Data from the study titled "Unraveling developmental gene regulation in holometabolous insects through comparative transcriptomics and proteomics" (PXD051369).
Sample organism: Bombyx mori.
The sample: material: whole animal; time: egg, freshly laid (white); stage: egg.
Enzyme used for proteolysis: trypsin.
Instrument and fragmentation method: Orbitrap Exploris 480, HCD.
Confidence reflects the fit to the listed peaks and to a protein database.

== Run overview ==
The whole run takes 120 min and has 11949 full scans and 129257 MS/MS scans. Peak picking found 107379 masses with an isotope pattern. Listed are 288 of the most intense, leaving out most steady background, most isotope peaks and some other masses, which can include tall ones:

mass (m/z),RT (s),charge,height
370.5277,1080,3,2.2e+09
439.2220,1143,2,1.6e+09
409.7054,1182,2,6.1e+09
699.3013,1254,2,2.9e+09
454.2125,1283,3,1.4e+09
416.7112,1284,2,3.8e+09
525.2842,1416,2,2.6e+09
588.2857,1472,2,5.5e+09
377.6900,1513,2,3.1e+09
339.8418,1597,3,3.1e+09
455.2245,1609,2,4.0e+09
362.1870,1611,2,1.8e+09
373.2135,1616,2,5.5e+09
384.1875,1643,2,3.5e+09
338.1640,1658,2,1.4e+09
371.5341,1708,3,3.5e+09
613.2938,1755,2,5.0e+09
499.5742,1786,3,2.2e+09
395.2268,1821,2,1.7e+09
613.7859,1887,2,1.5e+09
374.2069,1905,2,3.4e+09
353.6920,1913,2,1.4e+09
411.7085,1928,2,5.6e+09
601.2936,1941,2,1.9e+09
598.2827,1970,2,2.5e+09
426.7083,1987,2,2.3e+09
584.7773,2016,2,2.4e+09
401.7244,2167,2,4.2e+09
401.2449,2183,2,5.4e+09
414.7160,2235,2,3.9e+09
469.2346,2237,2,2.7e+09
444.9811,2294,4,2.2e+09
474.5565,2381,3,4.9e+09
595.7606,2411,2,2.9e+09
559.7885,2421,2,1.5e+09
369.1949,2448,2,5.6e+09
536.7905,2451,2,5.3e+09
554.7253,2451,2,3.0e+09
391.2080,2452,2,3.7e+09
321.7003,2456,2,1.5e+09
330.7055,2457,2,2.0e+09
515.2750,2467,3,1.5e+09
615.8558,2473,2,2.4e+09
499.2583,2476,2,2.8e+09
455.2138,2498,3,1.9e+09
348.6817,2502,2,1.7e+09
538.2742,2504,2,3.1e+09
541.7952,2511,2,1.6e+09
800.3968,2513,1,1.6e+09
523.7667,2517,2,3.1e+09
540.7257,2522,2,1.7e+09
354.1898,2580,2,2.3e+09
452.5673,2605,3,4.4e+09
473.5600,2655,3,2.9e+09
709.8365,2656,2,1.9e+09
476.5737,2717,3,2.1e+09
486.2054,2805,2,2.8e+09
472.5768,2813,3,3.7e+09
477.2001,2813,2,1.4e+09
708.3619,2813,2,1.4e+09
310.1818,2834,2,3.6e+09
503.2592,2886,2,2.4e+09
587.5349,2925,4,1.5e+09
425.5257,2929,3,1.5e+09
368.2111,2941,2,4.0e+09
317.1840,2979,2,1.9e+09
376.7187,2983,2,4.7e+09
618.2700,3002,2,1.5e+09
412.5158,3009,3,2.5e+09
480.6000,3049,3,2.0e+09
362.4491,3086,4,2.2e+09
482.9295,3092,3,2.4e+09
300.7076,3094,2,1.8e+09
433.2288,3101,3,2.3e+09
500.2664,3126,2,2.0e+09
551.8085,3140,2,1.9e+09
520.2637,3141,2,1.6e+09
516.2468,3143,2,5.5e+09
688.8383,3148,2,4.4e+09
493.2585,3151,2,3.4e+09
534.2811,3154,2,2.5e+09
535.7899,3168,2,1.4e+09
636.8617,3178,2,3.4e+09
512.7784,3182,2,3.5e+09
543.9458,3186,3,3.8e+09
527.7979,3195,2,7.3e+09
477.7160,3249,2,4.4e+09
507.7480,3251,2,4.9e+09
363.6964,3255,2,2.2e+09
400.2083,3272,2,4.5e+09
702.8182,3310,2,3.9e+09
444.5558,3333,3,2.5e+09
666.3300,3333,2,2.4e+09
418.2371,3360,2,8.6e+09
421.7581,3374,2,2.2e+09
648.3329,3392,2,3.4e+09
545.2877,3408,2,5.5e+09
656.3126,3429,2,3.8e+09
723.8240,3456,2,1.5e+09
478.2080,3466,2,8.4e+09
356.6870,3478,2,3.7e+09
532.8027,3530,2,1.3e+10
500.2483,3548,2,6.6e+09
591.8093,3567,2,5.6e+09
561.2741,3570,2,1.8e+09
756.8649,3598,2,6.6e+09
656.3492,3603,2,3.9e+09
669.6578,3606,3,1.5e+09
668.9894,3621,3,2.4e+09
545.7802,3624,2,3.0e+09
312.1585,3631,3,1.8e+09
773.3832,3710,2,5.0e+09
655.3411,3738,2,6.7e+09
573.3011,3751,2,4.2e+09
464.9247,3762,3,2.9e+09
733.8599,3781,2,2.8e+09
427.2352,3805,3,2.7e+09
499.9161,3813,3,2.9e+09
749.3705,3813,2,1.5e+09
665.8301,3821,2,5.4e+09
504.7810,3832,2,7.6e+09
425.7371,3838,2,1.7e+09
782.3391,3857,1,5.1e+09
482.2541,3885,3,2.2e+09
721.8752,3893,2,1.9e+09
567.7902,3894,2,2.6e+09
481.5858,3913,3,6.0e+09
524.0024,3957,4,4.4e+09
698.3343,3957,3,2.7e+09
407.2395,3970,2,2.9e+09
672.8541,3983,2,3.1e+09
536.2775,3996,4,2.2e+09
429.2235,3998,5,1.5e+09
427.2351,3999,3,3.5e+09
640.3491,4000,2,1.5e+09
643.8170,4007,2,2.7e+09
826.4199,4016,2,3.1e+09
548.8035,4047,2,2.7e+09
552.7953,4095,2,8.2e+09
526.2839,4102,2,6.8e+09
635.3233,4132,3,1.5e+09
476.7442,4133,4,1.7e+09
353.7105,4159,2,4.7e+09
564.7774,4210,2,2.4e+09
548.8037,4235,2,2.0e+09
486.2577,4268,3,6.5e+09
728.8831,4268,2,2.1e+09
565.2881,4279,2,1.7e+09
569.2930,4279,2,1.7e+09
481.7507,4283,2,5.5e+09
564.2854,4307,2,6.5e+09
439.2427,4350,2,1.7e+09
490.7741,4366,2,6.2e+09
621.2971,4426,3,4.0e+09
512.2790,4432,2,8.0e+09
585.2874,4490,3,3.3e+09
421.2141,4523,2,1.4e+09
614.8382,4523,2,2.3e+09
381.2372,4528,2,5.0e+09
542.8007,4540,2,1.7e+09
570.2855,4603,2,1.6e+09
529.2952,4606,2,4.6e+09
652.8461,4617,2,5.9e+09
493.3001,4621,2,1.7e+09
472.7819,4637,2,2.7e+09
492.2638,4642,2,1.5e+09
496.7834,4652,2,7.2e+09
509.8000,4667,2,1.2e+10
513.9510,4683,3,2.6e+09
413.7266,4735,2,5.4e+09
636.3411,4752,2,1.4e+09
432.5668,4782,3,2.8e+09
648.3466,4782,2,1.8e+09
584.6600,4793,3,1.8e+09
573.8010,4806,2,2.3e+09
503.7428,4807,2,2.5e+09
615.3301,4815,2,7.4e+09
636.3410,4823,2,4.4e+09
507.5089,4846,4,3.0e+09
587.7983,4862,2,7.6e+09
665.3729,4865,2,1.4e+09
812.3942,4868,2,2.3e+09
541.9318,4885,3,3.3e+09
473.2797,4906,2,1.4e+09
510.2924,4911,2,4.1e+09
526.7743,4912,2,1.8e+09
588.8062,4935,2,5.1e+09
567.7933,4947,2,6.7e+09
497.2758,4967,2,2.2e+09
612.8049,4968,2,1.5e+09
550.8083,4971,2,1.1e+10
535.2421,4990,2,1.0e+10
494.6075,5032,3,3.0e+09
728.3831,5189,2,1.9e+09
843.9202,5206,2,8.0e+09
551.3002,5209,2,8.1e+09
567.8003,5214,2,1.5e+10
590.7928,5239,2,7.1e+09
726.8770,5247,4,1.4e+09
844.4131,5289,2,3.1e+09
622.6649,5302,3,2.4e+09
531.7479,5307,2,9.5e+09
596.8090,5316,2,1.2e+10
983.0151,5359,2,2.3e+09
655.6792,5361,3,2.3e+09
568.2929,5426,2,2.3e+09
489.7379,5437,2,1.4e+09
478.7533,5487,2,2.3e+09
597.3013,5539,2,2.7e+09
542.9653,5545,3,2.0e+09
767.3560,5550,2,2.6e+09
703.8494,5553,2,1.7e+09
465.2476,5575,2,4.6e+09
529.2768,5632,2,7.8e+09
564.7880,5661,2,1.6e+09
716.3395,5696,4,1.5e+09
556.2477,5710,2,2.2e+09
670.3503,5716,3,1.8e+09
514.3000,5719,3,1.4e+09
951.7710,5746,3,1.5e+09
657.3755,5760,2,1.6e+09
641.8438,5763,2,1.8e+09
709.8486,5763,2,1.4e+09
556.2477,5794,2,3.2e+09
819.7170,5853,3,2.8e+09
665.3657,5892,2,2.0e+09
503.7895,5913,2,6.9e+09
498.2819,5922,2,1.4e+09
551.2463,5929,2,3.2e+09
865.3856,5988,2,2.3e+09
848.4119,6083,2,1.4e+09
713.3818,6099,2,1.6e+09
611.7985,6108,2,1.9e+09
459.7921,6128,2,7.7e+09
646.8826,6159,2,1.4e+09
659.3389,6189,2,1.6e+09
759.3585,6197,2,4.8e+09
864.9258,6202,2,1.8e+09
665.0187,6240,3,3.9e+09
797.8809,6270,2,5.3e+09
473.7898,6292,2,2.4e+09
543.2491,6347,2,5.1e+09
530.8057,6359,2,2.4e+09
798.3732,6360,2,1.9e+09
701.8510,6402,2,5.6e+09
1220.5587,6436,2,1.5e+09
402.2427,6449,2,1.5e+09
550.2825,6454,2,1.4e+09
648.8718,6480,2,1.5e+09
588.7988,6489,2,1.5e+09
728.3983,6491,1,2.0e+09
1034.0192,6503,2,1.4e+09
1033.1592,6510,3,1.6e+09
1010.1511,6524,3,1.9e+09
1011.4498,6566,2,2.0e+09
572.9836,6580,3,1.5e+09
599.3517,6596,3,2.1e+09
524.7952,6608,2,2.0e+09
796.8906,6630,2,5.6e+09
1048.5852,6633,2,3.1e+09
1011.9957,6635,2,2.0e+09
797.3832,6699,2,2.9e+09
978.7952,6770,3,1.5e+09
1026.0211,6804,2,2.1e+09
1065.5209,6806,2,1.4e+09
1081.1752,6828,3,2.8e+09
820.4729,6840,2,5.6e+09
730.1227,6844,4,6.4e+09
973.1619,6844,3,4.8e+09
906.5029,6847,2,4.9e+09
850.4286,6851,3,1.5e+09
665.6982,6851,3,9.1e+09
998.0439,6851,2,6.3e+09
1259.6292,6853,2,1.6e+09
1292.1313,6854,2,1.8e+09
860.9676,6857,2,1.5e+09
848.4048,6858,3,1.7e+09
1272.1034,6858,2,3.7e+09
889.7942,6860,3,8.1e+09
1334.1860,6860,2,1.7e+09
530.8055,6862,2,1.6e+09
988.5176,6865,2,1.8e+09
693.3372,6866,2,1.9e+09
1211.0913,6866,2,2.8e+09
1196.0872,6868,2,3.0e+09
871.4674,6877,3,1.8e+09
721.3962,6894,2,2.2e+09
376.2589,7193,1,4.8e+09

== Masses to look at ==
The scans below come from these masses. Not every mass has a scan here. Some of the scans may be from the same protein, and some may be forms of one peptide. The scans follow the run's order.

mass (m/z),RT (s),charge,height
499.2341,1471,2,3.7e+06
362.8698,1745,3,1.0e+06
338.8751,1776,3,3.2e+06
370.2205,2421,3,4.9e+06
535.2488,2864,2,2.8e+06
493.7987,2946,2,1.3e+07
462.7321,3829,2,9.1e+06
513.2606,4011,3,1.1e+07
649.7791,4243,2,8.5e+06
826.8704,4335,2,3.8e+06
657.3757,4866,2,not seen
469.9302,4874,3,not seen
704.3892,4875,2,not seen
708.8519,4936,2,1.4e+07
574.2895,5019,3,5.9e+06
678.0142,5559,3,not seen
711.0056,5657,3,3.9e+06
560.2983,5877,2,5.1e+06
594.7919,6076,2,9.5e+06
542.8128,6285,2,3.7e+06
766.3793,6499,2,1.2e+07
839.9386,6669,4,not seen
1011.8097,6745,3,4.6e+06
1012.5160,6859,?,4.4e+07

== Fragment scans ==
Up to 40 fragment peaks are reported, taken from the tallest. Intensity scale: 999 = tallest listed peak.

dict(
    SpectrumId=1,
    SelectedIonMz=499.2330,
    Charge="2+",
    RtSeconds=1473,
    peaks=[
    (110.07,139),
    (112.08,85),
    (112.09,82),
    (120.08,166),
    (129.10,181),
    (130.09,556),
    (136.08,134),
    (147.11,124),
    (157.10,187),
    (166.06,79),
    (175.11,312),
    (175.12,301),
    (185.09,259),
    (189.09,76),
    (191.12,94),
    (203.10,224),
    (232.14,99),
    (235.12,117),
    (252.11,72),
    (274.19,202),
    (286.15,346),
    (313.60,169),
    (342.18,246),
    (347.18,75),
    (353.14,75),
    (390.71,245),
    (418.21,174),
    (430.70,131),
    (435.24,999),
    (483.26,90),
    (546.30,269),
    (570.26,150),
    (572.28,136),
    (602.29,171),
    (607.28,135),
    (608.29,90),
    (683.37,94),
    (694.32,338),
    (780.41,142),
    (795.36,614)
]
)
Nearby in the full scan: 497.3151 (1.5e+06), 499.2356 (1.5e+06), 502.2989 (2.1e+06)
Assigned peaks: 175.12 -> y1 | 435.24 -> y3 | 607.28 -> y5 | 694.32 -> y6 | 795.36 -> y7 | 203.10 -> b2 | 418.21 -> y3-NH3 | 185.09 -> b2-H2O | 175.11 -> a2 | 189.09 -> int(TS) | 112.09 -> imm(R-NH3) | 136.08 -> imm(Y)
Hits:
#1 TTTSGDPYR (confidence 90%)
From: Glucosidase II subunit alpha (101739156, L8B8U1)

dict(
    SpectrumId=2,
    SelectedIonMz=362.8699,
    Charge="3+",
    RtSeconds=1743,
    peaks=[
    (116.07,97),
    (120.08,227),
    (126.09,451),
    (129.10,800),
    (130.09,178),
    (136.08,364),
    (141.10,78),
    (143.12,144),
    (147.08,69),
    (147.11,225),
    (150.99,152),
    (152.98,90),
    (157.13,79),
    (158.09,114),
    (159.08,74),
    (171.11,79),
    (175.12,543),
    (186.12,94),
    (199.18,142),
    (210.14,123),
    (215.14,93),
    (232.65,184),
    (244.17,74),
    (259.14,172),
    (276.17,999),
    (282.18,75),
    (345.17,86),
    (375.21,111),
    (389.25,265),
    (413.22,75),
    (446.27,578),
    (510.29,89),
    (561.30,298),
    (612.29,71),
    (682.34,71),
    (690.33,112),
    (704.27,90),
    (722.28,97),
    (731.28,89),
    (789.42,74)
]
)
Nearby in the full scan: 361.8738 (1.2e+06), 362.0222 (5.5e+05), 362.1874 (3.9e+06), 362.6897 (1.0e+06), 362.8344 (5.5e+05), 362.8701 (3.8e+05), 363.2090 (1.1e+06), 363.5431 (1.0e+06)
Assigned peaks: 147.11 -> y1 | 413.22 -> y3 | 561.30 -> b5 | 129.10 -> y1-H2O | 130.09 -> y1-NH3 | 120.08 -> imm(F)
Hits:
#1 VKGEFLHEK (confidence 35%)
From: SURF1-like protein (693110, Q2F5K9), if the peptide is right

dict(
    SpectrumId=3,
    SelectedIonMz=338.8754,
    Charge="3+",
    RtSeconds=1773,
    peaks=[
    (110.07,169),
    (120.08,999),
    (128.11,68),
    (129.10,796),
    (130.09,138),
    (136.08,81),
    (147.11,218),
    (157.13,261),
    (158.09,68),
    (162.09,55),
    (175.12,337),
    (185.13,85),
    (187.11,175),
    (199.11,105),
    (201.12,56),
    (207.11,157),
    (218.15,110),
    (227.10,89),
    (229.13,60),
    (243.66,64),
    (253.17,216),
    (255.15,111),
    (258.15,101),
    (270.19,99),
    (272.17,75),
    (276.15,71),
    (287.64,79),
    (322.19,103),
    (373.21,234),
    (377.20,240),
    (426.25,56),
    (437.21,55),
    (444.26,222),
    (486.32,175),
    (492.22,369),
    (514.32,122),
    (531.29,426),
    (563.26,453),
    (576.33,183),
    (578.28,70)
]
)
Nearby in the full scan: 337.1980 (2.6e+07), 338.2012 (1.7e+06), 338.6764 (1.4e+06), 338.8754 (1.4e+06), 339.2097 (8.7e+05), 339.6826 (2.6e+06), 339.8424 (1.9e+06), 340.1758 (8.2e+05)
Assigned peaks: 147.11 -> y1 | 276.15 -> y2 | 373.21 -> y3 | 187.11 -> y3^2 | 270.19 -> b2 | 514.32 -> b4 | 129.10 -> y1-H2O | 130.09 -> y1-NH3 | 258.15 -> y2-H2O | 253.17 -> b2-NH3 | 175.12 -> b3-H2O^2 | 486.32 -> a4 | 120.08 -> imm(F)
Hits:
#1 LRPFKPEK (confidence 98%)
From: Glucosidase II subunit alpha (101739156, L8B8U1)

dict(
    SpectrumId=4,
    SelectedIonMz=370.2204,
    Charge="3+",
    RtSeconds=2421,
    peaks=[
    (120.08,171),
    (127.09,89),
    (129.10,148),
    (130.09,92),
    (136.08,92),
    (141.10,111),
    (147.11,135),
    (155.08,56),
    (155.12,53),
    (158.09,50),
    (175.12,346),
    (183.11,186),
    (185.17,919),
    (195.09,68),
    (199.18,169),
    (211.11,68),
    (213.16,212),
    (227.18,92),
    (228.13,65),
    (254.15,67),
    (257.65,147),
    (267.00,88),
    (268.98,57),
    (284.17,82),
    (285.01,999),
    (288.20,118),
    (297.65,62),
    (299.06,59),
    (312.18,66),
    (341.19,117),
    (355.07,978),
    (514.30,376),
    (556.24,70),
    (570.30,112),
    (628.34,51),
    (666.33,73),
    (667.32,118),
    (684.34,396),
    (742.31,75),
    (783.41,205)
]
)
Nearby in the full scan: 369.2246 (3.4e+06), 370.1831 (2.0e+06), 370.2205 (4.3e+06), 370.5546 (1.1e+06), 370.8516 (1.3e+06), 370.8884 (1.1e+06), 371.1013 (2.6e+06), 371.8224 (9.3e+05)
Assigned peaks: 147.11 -> y1 | 284.17 -> y2 | 341.19 -> y3 | 570.30 -> y5 | 684.34 -> y6 | 783.41 -> y7 | 213.16 -> b2 | 129.10 -> y1-H2O | 130.09 -> y1-NH3 | 666.33 -> y6-H2O | 667.32 -> y6-NH3 | 185.17 -> a2
Hits:
#1 VILVNTQGHK (confidence 99%)
From: Glucosidase II subunit alpha (101739156, L8B8U1)

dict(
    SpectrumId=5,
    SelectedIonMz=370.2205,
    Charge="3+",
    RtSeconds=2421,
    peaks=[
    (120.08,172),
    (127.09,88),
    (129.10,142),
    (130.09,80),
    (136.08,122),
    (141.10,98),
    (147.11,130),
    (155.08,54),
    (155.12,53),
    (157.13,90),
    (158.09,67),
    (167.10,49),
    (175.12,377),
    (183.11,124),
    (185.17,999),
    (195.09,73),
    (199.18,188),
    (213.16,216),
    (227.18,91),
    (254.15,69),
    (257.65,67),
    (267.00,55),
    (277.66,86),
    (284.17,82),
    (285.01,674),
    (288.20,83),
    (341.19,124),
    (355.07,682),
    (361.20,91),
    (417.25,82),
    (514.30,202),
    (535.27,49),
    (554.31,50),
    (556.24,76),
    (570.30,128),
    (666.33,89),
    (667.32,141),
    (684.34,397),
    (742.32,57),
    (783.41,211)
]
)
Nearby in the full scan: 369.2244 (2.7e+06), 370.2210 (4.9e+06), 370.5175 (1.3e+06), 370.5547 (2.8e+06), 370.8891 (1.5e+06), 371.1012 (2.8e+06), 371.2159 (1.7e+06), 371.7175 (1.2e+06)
The same precursor as scan 4 and at about the same time. The peaks in common include that scan's b2, y1, y2, y3, y5, y6 and y7.
Assigned peaks: 147.11 -> y1 | 284.17 -> y2 | 341.19 -> y3 | 570.30 -> y5 | 684.34 -> y6 | 783.41 -> y7 | 213.16 -> b2 | 129.10 -> y1-H2O | 130.09 -> y1-NH3 | 666.33 -> y6-H2O | 667.32 -> y6-NH3 | 185.17 -> a2
Hits:
#1 VILVNTQGHK (confidence 99%)
From: Glucosidase II subunit alpha (101739156, L8B8U1)

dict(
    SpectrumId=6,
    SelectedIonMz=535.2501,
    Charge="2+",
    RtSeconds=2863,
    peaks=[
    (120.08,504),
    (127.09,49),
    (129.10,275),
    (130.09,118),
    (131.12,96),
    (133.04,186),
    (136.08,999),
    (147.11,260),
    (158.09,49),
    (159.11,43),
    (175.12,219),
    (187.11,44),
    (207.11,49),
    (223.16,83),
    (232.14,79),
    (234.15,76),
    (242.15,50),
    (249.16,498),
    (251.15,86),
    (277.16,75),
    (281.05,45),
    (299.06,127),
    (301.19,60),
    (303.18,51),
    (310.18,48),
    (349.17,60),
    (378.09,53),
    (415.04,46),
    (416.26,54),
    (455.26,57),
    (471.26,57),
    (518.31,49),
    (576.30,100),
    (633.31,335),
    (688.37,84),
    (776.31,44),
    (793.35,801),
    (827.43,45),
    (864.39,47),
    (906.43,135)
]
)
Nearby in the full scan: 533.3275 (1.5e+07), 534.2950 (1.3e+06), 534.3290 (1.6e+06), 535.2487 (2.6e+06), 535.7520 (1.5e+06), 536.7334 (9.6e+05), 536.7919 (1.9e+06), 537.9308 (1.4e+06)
Assigned peaks: 175.12 -> y1 | 303.18 -> y2 | 416.26 -> y3 | 633.31 -> y5 | 793.35 -> y6 | 906.43 -> y7 | 277.16 -> b2 | 158.09 -> y1-NH3 | 776.31 -> y6-NH3 | 249.16 -> a2 | 242.15 -> int(LQ) | 378.09 -> int(C(cam)GC(cam)) | 133.04 -> imm(C(cam)) | 136.08 -> imm(Y)
Hits:
#1 YLC(cam)GC(cam)LQR (confidence 99%)
From: Ras GTPase-activating protein 1 (A0A8R2GBA6)

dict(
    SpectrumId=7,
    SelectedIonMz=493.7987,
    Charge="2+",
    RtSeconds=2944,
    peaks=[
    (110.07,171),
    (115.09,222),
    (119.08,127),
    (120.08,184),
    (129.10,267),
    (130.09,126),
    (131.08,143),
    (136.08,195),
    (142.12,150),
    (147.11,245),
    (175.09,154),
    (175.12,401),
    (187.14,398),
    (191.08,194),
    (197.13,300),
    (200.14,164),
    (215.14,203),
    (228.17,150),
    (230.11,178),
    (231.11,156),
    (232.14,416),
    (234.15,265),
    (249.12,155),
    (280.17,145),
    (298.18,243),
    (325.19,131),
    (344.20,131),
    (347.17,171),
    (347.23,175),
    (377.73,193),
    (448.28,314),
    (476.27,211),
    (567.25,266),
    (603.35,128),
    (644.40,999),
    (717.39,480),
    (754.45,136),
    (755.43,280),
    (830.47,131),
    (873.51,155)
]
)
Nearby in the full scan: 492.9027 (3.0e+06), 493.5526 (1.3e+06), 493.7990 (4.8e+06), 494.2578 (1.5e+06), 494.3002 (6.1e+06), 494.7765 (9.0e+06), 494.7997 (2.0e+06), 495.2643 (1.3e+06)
Assigned peaks: 147.11 -> y1 | 234.15 -> y2 | 347.23 -> y3 | 448.28 -> y4 | 644.40 -> y6 | 873.51 -> y8 | 215.14 -> b2 | 129.10 -> y1-H2O | 130.09 -> y1-NH3 | 754.45 -> y7-H2O | 755.43 -> y7-NH3 | 377.73 -> y7-H2O^2 | 197.13 -> b2-H2O | 325.19 -> b3-H2O | 187.14 -> a2 | 230.11 -> int(TQ) | 280.17 -> int(PVT-H2O) | 298.18 -> int(PVT)
Hits:
#1 ITQPVTISK (confidence 99%)
From: Glucosidase II subunit alpha (101739156, L8B8U1)

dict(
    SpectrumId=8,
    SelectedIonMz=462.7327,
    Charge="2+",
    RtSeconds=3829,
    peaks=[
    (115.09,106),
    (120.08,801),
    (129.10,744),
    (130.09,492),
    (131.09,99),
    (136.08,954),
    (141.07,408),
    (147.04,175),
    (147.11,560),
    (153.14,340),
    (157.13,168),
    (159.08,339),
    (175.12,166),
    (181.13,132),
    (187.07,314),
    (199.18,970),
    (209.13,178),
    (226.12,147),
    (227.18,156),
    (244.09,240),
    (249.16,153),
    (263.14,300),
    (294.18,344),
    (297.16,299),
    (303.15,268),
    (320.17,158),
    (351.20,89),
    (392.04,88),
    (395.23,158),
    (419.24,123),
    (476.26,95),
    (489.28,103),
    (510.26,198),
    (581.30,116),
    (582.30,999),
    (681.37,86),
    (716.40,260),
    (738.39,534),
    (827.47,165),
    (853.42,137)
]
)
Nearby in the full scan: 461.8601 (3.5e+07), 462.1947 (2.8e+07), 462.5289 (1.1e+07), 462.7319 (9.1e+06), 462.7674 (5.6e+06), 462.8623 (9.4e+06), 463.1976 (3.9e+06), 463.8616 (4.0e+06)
Assigned peaks: 263.14 -> y2 | 419.24 -> y3 | 582.30 -> y4 | 681.37 -> y5 | 738.39 -> y6 | 853.42 -> y7 | 187.07 -> b2 | 244.09 -> b3 | 159.08 -> a2 | 476.26 -> int(GVYR) | 120.08 -> imm(F) | 136.08 -> imm(Y)
Hits:
#1 ADGVYRPF (confidence 99%)
From: Glucosidase II subunit alpha (101739156, L8B8U1)

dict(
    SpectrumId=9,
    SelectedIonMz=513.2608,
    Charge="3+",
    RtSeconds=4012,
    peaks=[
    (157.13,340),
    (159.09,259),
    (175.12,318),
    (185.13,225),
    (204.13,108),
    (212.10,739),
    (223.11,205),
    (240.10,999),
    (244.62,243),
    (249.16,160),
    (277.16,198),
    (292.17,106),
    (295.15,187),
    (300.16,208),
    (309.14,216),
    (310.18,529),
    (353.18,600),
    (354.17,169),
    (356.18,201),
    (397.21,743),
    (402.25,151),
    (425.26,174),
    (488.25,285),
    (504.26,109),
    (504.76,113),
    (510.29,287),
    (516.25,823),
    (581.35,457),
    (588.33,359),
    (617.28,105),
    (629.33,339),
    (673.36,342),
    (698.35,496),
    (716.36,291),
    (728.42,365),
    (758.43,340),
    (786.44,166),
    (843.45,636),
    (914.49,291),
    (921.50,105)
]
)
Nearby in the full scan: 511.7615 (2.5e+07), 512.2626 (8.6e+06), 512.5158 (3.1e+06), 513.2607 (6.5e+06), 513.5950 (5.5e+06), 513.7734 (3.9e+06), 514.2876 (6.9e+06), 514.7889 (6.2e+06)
Assigned peaks: 175.12 -> y1 | 402.25 -> y3 | 588.33 -> y4 | 758.43 -> y6 | 921.50 -> y7 | 244.62 -> b4^2 | 617.28 -> b5 | 309.14 -> b5^2 | 356.18 -> b3-H2O | 159.09 -> imm(W)
Hits:
#1 HVHNEYGLWNLR (confidence 99%)
From: Glucosidase II subunit alpha (101739156, L8B8U1)

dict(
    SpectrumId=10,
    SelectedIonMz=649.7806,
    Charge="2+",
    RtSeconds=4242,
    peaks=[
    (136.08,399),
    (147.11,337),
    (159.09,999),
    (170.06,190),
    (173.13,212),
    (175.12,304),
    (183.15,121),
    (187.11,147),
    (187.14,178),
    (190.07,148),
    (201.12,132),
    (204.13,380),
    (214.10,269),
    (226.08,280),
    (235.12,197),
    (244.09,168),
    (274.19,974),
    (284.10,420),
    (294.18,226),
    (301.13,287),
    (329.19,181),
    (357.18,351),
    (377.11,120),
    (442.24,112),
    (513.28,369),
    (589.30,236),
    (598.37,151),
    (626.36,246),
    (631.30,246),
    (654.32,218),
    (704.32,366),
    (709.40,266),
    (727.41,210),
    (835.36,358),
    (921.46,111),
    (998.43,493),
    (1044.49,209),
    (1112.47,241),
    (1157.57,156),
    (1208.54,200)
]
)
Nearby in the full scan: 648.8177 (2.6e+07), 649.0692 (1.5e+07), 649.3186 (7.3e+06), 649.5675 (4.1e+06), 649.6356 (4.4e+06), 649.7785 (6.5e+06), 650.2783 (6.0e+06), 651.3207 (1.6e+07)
Assigned peaks: 175.12 -> y1 | 274.19 -> y2 | 589.30 -> y5 | 704.32 -> y6 | 835.36 -> y7 | 998.43 -> y8 | 1112.47 -> y9 | 301.13 -> b2 | 442.24 -> y4-H2O | 284.10 -> b2-NH3 | 136.08 -> imm(Y) | 159.09 -> imm(W)
Hits:
#1 WNYMDEADVR (confidence 99%)
From: Glucosidase II subunit alpha (101739156, L8B8U1)

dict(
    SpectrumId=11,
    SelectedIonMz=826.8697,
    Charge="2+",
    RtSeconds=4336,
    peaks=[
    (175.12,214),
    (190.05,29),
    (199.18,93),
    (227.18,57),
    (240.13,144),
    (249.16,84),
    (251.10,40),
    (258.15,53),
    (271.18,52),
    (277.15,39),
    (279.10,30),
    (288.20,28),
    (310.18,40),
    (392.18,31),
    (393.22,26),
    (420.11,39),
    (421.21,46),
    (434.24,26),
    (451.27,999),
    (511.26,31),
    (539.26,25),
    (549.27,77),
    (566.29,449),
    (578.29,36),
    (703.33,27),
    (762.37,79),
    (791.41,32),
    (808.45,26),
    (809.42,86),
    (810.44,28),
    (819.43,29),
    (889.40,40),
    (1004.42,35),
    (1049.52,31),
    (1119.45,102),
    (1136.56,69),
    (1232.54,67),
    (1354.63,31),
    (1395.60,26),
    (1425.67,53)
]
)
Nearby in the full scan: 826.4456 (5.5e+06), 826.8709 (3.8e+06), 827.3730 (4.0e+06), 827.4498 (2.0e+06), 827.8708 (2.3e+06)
Assigned peaks: 310.18 -> y2 | 703.33 -> y5 | 889.40 -> y7 | 1004.42 -> y8 | 1119.45 -> y9 | 1232.54 -> y10 | 1395.60 -> y11 | 258.15 -> b3 | 421.21 -> b4 | 240.13 -> b3-H2O | 393.22 -> a4
Hits:
#1 GSLYIDDGETYEYK (confidence 99%)
From: Glucosidase II subunit alpha (101739156, L8B8U1)

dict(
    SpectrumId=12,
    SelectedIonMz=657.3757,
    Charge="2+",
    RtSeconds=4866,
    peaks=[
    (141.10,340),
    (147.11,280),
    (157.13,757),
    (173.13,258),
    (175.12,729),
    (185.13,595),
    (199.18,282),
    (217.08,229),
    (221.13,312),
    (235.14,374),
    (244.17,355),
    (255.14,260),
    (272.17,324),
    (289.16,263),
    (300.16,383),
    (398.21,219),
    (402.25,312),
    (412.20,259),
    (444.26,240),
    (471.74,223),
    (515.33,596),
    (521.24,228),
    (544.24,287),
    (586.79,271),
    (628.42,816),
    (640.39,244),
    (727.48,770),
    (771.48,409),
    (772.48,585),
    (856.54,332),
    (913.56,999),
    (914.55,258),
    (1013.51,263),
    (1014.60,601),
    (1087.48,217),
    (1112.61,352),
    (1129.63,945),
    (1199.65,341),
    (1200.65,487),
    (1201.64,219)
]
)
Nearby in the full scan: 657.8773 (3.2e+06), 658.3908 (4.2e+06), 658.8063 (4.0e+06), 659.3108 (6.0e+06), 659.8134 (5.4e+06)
Assigned peaks: 175.12 -> y1 | 289.16 -> y2 | 402.25 -> y3 | 515.33 -> y4 | 628.42 -> y5 | 727.48 -> y6 | 1014.60 -> y9 | 1129.63 -> y10 | 1200.65 -> y11 | 185.13 -> b2 | 300.16 -> b3 | 157.13 -> a2 | 217.08 -> int(DT)
Hits:
#1 LADTGEVILINR (confidence 99%)
From: SURF1-like protein (693110, Q2F5K9)

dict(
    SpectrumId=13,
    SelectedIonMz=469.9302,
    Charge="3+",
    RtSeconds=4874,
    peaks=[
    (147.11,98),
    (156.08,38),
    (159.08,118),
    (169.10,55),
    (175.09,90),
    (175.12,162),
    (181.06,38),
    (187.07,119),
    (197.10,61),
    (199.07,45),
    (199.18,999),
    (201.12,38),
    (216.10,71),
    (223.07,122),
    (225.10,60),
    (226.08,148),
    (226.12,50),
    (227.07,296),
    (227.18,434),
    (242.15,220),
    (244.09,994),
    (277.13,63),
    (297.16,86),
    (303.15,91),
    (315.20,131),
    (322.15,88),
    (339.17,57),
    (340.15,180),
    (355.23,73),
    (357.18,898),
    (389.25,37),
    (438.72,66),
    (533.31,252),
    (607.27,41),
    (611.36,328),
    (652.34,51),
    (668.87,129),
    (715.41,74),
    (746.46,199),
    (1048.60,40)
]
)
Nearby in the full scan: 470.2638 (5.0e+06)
Against scan 8, this peptide measures about 483.32 Da heavier. The peaks in common include scan 8's b2 and b3. Moved by the same mass: that scan's y2 to 746.46 (y6 here).
Assigned peaks: 175.12 -> y1 | 389.25 -> y3 | 746.46 -> y6 | 533.31 -> y8^2 | 611.36 -> y10^2 | 668.87 -> y11^2 | 187.07 -> b2 | 244.09 -> b3 | 1048.60 -> y8-NH3 | 226.08 -> b3-H2O | 159.08 -> a2 | 216.10 -> a3
Hits:
#1 ADGVYRPFLLTR (confidence 99%)
From: Glucosidase II subunit alpha (101739156, L8B8U1)

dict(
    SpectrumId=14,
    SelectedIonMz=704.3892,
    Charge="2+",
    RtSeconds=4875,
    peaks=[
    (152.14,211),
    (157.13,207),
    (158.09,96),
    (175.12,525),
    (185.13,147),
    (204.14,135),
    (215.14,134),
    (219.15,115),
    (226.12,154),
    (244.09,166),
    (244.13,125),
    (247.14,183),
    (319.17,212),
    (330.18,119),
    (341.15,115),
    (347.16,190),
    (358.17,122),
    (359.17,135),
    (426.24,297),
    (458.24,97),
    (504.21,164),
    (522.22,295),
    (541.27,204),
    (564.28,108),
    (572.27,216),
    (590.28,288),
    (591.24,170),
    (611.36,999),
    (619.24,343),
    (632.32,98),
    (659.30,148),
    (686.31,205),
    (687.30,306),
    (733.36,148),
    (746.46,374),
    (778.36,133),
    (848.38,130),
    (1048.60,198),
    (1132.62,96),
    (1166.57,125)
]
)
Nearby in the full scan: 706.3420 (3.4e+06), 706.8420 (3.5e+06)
The same neutral mass as scan 13, at another charge and at about the same time. Recurring here: scan 13's b3, y1, y6 and y10^2.
Assigned peaks: 175.12 -> y1 | 746.46 -> y6 | 611.36 -> y10^2 | 244.09 -> b3 | 1132.62 -> b10 | 158.09 -> y1-NH3 | 1048.60 -> y8-NH3
Hits:
#1 ADGVYRPFLLTR (confidence 90%)
From: Glucosidase II subunit alpha (101739156, L8B8U1)

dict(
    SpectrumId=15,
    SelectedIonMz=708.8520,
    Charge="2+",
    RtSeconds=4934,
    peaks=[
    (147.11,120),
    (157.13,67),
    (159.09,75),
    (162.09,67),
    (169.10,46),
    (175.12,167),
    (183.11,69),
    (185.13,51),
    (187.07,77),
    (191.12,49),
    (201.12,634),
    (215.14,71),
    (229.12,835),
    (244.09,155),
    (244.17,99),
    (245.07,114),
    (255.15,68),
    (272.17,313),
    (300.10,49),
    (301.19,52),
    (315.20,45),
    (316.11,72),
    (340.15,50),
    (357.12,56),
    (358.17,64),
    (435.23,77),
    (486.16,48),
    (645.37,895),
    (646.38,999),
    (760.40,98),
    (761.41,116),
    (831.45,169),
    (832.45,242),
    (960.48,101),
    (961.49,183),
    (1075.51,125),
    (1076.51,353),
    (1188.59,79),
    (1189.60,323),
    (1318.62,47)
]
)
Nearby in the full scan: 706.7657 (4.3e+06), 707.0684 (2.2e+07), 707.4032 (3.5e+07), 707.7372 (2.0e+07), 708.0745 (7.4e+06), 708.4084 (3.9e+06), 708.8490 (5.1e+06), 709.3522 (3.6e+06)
Assigned peaks: 175.12 -> y1 | 272.17 -> y2 | 435.23 -> y3 | 645.37 -> y5 | 760.40 -> y6 | 960.48 -> y8 | 1075.51 -> y9 | 1188.59 -> y10 | 229.12 -> b2 | 255.15 -> y2-NH3 | 201.12 -> a2 | 187.07 -> int(AD) | 316.11 -> int(DEA)
Hits:
#1 VELDEADPLYPR (confidence 99%)
From: Glucosidase II subunit alpha (101739156, L8B8U1)

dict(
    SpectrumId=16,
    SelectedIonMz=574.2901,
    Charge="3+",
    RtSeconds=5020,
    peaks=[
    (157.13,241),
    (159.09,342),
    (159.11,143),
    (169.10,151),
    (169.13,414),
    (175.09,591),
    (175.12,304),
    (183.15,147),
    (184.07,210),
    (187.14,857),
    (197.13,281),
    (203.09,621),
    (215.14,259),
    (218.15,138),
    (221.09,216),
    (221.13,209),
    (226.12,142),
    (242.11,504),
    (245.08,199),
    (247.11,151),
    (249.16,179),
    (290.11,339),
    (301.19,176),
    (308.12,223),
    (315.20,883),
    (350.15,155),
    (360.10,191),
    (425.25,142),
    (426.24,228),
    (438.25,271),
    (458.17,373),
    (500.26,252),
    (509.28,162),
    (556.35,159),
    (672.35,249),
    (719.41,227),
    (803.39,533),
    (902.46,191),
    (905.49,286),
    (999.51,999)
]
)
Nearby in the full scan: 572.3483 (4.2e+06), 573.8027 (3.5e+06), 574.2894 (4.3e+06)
Assigned peaks: 301.19 -> y3 | 438.25 -> y4 | 509.28 -> y5 | 672.35 -> y6 | 803.39 -> y7 | 902.46 -> y8 | 999.51 -> y9 | 500.26 -> y9^2 | 203.09 -> b2 | 175.09 -> a2 | 290.11 -> int(YGS-H2O) | 308.12 -> int(YGS)
Hits:
#1 MAIYGSVPVMYAHGPK (confidence 99%)
From: Glucosidase II subunit alpha (101739156, L8B8U1)

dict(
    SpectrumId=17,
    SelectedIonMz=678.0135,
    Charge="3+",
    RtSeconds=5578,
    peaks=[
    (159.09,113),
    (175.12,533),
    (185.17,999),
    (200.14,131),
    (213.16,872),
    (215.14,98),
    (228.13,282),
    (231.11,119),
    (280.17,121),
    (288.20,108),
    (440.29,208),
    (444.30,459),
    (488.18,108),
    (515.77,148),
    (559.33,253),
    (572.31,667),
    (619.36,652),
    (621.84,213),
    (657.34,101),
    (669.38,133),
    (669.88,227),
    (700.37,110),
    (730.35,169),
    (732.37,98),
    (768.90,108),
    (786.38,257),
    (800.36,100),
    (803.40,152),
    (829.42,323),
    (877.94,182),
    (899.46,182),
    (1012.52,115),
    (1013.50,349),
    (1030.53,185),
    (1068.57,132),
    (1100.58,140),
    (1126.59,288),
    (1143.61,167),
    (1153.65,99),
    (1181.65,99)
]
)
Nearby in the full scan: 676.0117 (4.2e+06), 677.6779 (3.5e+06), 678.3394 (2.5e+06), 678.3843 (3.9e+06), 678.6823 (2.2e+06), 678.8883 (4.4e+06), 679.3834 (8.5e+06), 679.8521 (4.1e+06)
Assigned peaks: no assignments
Hits: not identified

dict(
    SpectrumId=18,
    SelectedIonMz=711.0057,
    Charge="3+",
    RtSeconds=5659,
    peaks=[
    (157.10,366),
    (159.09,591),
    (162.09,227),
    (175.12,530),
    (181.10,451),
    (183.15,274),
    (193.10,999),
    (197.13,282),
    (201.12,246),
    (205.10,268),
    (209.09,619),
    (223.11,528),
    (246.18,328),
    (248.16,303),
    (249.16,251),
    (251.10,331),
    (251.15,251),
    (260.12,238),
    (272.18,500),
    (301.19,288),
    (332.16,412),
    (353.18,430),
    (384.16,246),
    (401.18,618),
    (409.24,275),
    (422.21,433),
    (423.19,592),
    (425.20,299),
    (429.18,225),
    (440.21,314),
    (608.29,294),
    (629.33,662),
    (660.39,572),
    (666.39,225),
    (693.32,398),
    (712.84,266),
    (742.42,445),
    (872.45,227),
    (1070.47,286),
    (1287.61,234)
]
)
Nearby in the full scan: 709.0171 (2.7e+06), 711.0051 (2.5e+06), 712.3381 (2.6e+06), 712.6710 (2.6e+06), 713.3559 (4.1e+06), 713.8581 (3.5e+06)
Assigned peaks: 246.18 -> y2 | 409.24 -> y3 | 629.33 -> y5 | 742.42 -> y6 | 1287.61 -> y11 | 712.84 -> y12^2 | 209.09 -> b2-H2O | 429.18 -> b4-H2O | 1070.47 -> b9-H2O | 384.16 -> int(GYY)
Hits:
#1 EPGYFLHEDATELGYYVK (confidence 90%)
From: Glucosidase II subunit alpha (101739156, L8B8U1)

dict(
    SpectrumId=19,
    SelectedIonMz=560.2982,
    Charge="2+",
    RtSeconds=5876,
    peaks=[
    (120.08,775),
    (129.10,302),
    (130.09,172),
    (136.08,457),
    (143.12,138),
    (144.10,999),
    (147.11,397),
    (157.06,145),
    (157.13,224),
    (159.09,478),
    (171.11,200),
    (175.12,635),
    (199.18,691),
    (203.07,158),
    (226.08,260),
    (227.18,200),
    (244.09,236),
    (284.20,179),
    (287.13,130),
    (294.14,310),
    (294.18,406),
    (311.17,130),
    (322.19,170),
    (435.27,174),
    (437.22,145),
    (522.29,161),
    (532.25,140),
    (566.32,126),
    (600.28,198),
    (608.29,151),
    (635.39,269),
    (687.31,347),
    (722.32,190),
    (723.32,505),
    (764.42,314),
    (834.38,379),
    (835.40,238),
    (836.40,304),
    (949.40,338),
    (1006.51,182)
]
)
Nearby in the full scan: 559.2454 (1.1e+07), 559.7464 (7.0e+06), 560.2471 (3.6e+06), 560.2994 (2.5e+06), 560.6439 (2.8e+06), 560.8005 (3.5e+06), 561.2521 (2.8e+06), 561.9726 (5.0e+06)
Assigned peaks: 147.11 -> y1 | 608.29 -> y5 | 723.32 -> y6 | 836.40 -> y7 | 1006.51 -> y9 | 171.11 -> b2 | 284.20 -> b3 | 129.10 -> y1-H2O | 130.09 -> y1-NH3 | 143.12 -> a2
Hits:
#1 LGLIDMMQAK (confidence 99%)
From: SURF1-like protein (693110, Q2F5K9)

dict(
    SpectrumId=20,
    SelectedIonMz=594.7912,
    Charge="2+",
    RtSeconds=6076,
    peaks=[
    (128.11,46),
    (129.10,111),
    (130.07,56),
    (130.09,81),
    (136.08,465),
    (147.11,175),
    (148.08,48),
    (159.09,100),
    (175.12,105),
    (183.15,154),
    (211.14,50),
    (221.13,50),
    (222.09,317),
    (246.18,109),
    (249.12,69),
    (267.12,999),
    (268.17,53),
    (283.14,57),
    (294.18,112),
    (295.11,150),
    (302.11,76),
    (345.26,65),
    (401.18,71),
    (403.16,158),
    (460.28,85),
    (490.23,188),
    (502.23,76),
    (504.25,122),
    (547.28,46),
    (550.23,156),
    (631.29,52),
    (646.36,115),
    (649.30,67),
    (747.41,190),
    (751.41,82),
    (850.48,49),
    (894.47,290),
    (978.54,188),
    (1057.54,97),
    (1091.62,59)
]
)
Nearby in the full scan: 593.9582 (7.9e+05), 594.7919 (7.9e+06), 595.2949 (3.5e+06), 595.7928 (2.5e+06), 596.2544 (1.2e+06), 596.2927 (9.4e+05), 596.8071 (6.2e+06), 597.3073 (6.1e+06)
Assigned peaks: 147.11 -> y1 | 246.18 -> y2 | 460.28 -> y4 | 646.36 -> y5 | 747.41 -> y6 | 894.47 -> y7 | 1057.54 -> y8 | 295.11 -> b2 | 129.10 -> y1-H2O | 130.09 -> y1-NH3 | 267.12 -> a2 | 221.13 -> int(FT-CO) | 249.12 -> int(FT) | 302.11 -> int(WD) | 401.18 -> int(WDV) | 403.16 -> int(TWD) | 502.23 -> int(TWDV) | 550.23 -> int(FTWD) | 136.08 -> imm(Y) | 159.09 -> imm(W)
Hits:
#1 MYFTWDVVK (confidence 99%)
From: Glucosidase II subunit alpha (101739156, L8B8U1)

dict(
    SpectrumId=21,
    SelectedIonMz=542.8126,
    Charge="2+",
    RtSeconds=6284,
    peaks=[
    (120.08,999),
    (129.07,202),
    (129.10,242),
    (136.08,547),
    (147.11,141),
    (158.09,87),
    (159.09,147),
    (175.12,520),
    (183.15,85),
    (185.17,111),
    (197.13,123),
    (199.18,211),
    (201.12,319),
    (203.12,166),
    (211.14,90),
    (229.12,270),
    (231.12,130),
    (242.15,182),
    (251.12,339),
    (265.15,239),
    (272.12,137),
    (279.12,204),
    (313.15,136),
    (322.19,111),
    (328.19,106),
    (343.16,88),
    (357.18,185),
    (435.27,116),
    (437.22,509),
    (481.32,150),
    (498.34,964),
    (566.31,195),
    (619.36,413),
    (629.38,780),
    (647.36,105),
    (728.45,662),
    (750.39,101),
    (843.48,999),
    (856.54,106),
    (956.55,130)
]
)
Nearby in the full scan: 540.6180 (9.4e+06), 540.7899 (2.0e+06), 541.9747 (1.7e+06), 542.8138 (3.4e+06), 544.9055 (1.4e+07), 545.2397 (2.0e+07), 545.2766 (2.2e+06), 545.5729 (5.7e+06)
Assigned peaks: 175.12 -> y1 | 498.34 -> y4 | 629.38 -> y5 | 728.45 -> y6 | 843.48 -> y7 | 956.55 -> y8 | 129.07 -> b2 | 242.15 -> b3 | 357.18 -> b4 | 158.09 -> y1-NH3 | 481.32 -> y4-NH3 | 183.15 -> int(PL-CO) | 201.12 -> int(LD-CO) | 203.12 -> int(VM-CO) | 211.14 -> int(PL) | 229.12 -> int(LD) | 231.12 -> int(VM) | 328.19 -> int(LDV)
Hits:
#1 GALDVMPLLR (confidence 98%)
From: Mannosyltransferase (A0A8R1WHX9)

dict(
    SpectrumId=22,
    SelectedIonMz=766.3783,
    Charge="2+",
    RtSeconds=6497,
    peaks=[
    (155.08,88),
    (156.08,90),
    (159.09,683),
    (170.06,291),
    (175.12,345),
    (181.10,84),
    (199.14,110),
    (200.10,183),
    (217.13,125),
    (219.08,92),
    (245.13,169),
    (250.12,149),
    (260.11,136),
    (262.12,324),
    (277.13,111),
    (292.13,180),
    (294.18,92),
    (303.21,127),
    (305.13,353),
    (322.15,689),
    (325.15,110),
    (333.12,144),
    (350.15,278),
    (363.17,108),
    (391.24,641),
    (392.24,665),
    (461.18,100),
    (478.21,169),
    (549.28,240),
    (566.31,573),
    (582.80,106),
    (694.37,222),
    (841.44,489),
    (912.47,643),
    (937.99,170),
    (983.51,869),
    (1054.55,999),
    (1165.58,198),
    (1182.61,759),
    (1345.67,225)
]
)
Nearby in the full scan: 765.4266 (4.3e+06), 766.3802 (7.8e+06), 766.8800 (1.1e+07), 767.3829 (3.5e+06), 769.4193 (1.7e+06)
Assigned peaks: 175.12 -> y1 | 566.31 -> y4 | 694.37 -> y5 | 841.44 -> y6 | 912.47 -> y7 | 983.51 -> y8 | 1054.55 -> y9 | 1182.61 -> y10 | 1345.67 -> y11 | 350.15 -> b2 | 478.21 -> b3 | 549.28 -> y4-NH3 | 1165.58 -> y10-NH3 | 461.18 -> b3-NH3 | 322.15 -> a2 | 200.10 -> int(QA) | 217.13 -> int(PF-CO) | 245.13 -> int(PF) | 292.13 -> int(YQ) | 363.17 -> int(YQA) | 159.09 -> imm(W)
Hits:
#1 WYQAAAFQPFFR (confidence 99%)
From: Glucosidase II subunit alpha (101739156, L8B8U1)

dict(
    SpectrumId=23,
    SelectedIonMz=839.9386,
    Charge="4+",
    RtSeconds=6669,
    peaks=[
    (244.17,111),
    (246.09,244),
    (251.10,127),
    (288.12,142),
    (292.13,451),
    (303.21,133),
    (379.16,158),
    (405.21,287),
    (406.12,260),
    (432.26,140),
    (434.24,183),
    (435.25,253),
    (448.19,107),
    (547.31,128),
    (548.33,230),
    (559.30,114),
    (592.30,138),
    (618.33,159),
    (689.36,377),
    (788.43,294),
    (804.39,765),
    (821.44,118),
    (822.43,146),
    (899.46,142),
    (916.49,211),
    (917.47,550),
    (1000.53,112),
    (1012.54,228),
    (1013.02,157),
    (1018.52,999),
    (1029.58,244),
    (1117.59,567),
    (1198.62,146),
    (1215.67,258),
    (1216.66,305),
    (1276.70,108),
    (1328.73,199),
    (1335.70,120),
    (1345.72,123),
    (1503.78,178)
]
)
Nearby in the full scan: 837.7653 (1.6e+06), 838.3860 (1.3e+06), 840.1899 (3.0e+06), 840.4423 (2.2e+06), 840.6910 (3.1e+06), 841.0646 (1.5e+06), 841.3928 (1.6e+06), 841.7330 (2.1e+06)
Assigned peaks: 303.21 -> y2 | 432.26 -> y3 | 618.33 -> y5 | 689.36 -> y6 | 804.39 -> y7 | 917.47 -> y8 | 1018.52 -> y9 | 1117.59 -> y10 | 559.30 -> y10^2 | 1216.66 -> y11 | 1345.72 -> y12 | 1503.78 -> y14 | 1012.54 -> y19^2 | 379.16 -> b3 | 899.46 -> y8-H2O | 1000.53 -> y9-H2O | 448.19 -> b4-H2O | 251.10 -> int(YS) | 288.12 -> int(SAE) | 292.13 -> int(QY)
Hits:
#1 SQYSLNLDSILVHGNVLSAEVVTIDAADEKR (confidence 90%)
From: Glucosidase II subunit alpha (101739156, L8B8U1)

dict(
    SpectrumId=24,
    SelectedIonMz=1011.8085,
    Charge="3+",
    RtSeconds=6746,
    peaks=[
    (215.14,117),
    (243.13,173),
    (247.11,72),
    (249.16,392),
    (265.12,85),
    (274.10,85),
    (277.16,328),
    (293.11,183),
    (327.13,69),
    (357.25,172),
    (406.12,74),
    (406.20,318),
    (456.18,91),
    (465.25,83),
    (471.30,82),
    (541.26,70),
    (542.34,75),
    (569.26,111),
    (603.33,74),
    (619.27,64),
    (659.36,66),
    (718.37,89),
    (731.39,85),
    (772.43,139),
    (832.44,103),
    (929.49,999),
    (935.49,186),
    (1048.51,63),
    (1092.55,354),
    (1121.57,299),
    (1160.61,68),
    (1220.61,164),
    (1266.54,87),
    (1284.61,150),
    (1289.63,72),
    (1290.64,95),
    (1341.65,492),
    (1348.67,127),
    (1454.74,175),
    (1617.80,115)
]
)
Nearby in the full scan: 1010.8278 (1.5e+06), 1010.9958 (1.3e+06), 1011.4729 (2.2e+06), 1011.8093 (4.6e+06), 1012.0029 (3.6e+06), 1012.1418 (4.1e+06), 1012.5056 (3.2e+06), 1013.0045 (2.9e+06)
Assigned peaks: 603.33 -> y4 | 731.39 -> y6 | 832.44 -> y7 | 929.49 -> y8 | 465.25 -> y8^2 | 1092.55 -> y9 | 1220.61 -> y10 | 1348.67 -> y12 | 243.13 -> b2 | 1617.80 -> y15-H2O | 1048.51 -> y19-H2O^2 | 1284.61 -> y23-H2O^2 | 1266.54 -> b11-H2O | 215.14 -> a2 | 274.10 -> int(SEG)
Hits:
#1 IEFGPDEMTYTLASEGAQYPTGAWLER as its M+1 isotope (confidence 90%)
From: Glucosidase II subunit alpha (101739156, L8B8U1)

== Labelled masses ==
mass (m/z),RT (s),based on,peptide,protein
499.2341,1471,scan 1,TTTSGDPYR,Glucosidase II subunit alpha (L8B8U1)
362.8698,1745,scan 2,VKGEFLHEK (only a guess),"SURF1-like protein (Q2F5K9), if the peptide is right"
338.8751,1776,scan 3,LRPFKPEK,Glucosidase II subunit alpha (L8B8U1)
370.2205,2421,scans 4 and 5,VILVNTQGHK,Glucosidase II subunit alpha (L8B8U1)
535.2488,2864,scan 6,YLC(cam)GC(cam)LQR,Ras GTPase-activating protein 1 (A0A8R2GBA6)
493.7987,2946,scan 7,ITQPVTISK,Glucosidase II subunit alpha (L8B8U1)
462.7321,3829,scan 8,ADGVYRPF,Glucosidase II subunit alpha (L8B8U1)
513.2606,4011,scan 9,HVHNEYGLWNLR,Glucosidase II subunit alpha (L8B8U1)
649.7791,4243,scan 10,WNYMDEADVR,Glucosidase II subunit alpha (L8B8U1)
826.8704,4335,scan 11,GSLYIDDGETYEYK,Glucosidase II subunit alpha (L8B8U1)
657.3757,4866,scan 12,LADTGEVILINR,SURF1-like protein (Q2F5K9)
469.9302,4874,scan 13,ADGVYRPFLLTR,Glucosidase II subunit alpha (L8B8U1)
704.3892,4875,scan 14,ADGVYRPFLLTR,Glucosidase II subunit alpha (L8B8U1)
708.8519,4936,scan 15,VELDEADPLYPR,Glucosidase II subunit alpha (L8B8U1)
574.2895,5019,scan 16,MAIYGSVPVMYAHGPK,Glucosidase II subunit alpha (L8B8U1)
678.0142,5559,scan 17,not assigned,-
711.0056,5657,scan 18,EPGYFLHEDATELGYYVK,Glucosidase II subunit alpha (L8B8U1)
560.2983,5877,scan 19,LGLIDMMQAK,SURF1-like protein (Q2F5K9)
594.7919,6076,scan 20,MYFTWDVVK,Glucosidase II subunit alpha (L8B8U1)
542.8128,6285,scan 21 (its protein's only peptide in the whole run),GALDVMPLLR,Mannosyltransferase (A0A8R1WHX9) (rests on one peptide)
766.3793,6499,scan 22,WYQAAAFQPFFR,Glucosidase II subunit alpha (L8B8U1)
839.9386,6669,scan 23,SQYSLNLDSILVHGNVLSAEVVTIDAADEKR,Glucosidase II subunit alpha (L8B8U1)
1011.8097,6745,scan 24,IEFGPDEMTYTLASEGAQYPTGAWLER as its M+1 isotope,Glucosidase II subunit alpha (L8B8U1)
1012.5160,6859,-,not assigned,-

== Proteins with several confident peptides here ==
- Scans 1, 3, 4, 5, 7, 8, 9, 10, 11, 13, 14, 15, 16, 18, 20, 22, 23 and 24: 16 peptides of Glucosidase II subunit alpha (101739156, L8B8U1). These scans cover residues 37-75, 95-106, 132-141, 244-252, 267-282, 373-382, 409-417, 446-463, 553-564, 574-585, 646-657, 772-780, 823-836 and 845-871 of its 925 residues.
- Scans 12 and 19: 2 peptides of SURF1-like protein (693110, Q2F5K9). These scans cover residues 79-88 and 161-172 of its 294 residues. Scan 2 may belong here too.